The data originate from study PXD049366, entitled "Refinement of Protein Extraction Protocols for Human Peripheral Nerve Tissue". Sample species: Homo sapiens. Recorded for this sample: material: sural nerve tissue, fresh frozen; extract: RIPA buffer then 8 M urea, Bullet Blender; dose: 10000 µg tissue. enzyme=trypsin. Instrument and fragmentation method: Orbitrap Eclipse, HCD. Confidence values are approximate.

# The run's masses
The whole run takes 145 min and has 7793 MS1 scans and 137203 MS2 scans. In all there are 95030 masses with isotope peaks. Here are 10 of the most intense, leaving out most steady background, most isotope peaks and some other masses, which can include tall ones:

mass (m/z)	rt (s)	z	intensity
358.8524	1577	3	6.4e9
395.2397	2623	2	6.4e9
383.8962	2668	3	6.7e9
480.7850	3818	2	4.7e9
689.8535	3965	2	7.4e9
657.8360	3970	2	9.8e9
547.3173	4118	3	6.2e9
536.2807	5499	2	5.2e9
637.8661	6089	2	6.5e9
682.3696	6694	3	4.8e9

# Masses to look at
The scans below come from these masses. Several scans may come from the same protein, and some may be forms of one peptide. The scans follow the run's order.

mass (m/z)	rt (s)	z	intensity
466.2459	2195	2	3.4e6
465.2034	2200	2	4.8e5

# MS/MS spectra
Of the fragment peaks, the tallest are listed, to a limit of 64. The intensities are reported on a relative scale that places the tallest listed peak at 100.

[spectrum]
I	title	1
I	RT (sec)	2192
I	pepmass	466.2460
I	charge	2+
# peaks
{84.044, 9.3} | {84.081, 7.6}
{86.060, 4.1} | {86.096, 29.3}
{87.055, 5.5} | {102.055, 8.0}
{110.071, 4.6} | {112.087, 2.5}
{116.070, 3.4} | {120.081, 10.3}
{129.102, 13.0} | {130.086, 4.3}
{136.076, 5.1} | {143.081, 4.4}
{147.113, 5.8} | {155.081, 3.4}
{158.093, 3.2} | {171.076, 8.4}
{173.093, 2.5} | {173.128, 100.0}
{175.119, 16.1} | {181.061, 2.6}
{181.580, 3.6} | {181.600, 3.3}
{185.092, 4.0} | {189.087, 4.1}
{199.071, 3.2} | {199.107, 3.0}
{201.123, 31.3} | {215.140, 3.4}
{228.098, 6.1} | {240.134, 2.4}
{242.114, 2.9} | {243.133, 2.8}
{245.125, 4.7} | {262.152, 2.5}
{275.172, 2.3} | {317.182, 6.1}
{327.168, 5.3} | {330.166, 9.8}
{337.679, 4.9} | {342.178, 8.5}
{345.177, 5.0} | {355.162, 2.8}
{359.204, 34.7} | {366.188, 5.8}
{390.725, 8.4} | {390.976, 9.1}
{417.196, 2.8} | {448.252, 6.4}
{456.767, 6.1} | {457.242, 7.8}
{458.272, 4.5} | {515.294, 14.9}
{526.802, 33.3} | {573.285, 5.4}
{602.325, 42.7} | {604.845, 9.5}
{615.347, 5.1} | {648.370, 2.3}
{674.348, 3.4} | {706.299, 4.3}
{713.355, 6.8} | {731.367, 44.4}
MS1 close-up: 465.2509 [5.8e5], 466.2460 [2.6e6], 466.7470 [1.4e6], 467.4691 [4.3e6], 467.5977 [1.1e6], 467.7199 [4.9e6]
Proposed peptide: EVTSGVSPR
Estimated probability: 0.85
Other contenders: something unlisted (0.15)
Peak labels: 84.044: imm. E-H2O | 102.055: a(1) | 112.087: imm. R-NH3 | 158.093: y(1)-NH3 | 175.119: y(1) | 201.123: a(2) | 330.166: b(3) | 342.178: y(3)-NH3 | 345.177: int. VTSG | 359.204: y(3) | 417.196: b(4) | 457.242: prec-H2O^2 | 458.272: y(4) | 515.294: y(5) | 573.285: b(6) | 602.325: y(6)

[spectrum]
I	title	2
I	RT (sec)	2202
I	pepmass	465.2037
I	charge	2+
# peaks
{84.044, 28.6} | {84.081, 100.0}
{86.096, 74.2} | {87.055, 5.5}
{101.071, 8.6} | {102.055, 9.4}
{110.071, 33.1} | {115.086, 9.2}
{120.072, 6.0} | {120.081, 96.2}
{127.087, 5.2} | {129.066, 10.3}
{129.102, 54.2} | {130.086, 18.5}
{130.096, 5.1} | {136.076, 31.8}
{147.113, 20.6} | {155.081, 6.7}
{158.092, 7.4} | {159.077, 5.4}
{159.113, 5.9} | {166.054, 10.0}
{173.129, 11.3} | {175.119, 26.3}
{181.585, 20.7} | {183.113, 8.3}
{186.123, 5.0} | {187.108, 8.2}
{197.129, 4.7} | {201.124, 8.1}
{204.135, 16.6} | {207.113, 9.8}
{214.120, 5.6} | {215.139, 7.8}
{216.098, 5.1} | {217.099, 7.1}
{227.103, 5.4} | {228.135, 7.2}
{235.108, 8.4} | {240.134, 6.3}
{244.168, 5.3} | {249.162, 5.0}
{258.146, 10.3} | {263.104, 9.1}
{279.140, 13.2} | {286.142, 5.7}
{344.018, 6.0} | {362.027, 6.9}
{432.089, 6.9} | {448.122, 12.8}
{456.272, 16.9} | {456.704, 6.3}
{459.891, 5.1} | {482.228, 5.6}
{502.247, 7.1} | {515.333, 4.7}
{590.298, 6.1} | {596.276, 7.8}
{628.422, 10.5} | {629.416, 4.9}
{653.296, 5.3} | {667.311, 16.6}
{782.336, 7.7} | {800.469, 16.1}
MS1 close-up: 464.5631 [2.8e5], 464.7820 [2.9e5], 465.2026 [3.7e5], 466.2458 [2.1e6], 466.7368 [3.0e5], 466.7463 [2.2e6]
Proposed peptide: FDANYDGK
Estimated probability: 0.95
Peak labels: 84.081: imm. K-NH3 | 87.055: imm. N | 120.081: imm. F | 129.102: y(1)-H2O | 130.086: y(1)-NH3 | 136.076: imm. Y | 147.113: y(1) | 186.123: y(2)-H2O | 187.108: y(2)-NH3 | 204.135: y(2) | 235.108: a(2) | 263.104: b(2) | 482.228: y(4) | 596.276: y(5) | 667.311: y(6) | 782.336: y(7)

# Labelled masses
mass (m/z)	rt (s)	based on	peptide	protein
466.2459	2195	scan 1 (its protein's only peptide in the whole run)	EVTSGVSPR	NDUFAF5 (rests on one peptide)
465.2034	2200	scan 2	FDANYDGK	MAPRE1 (or a close relative)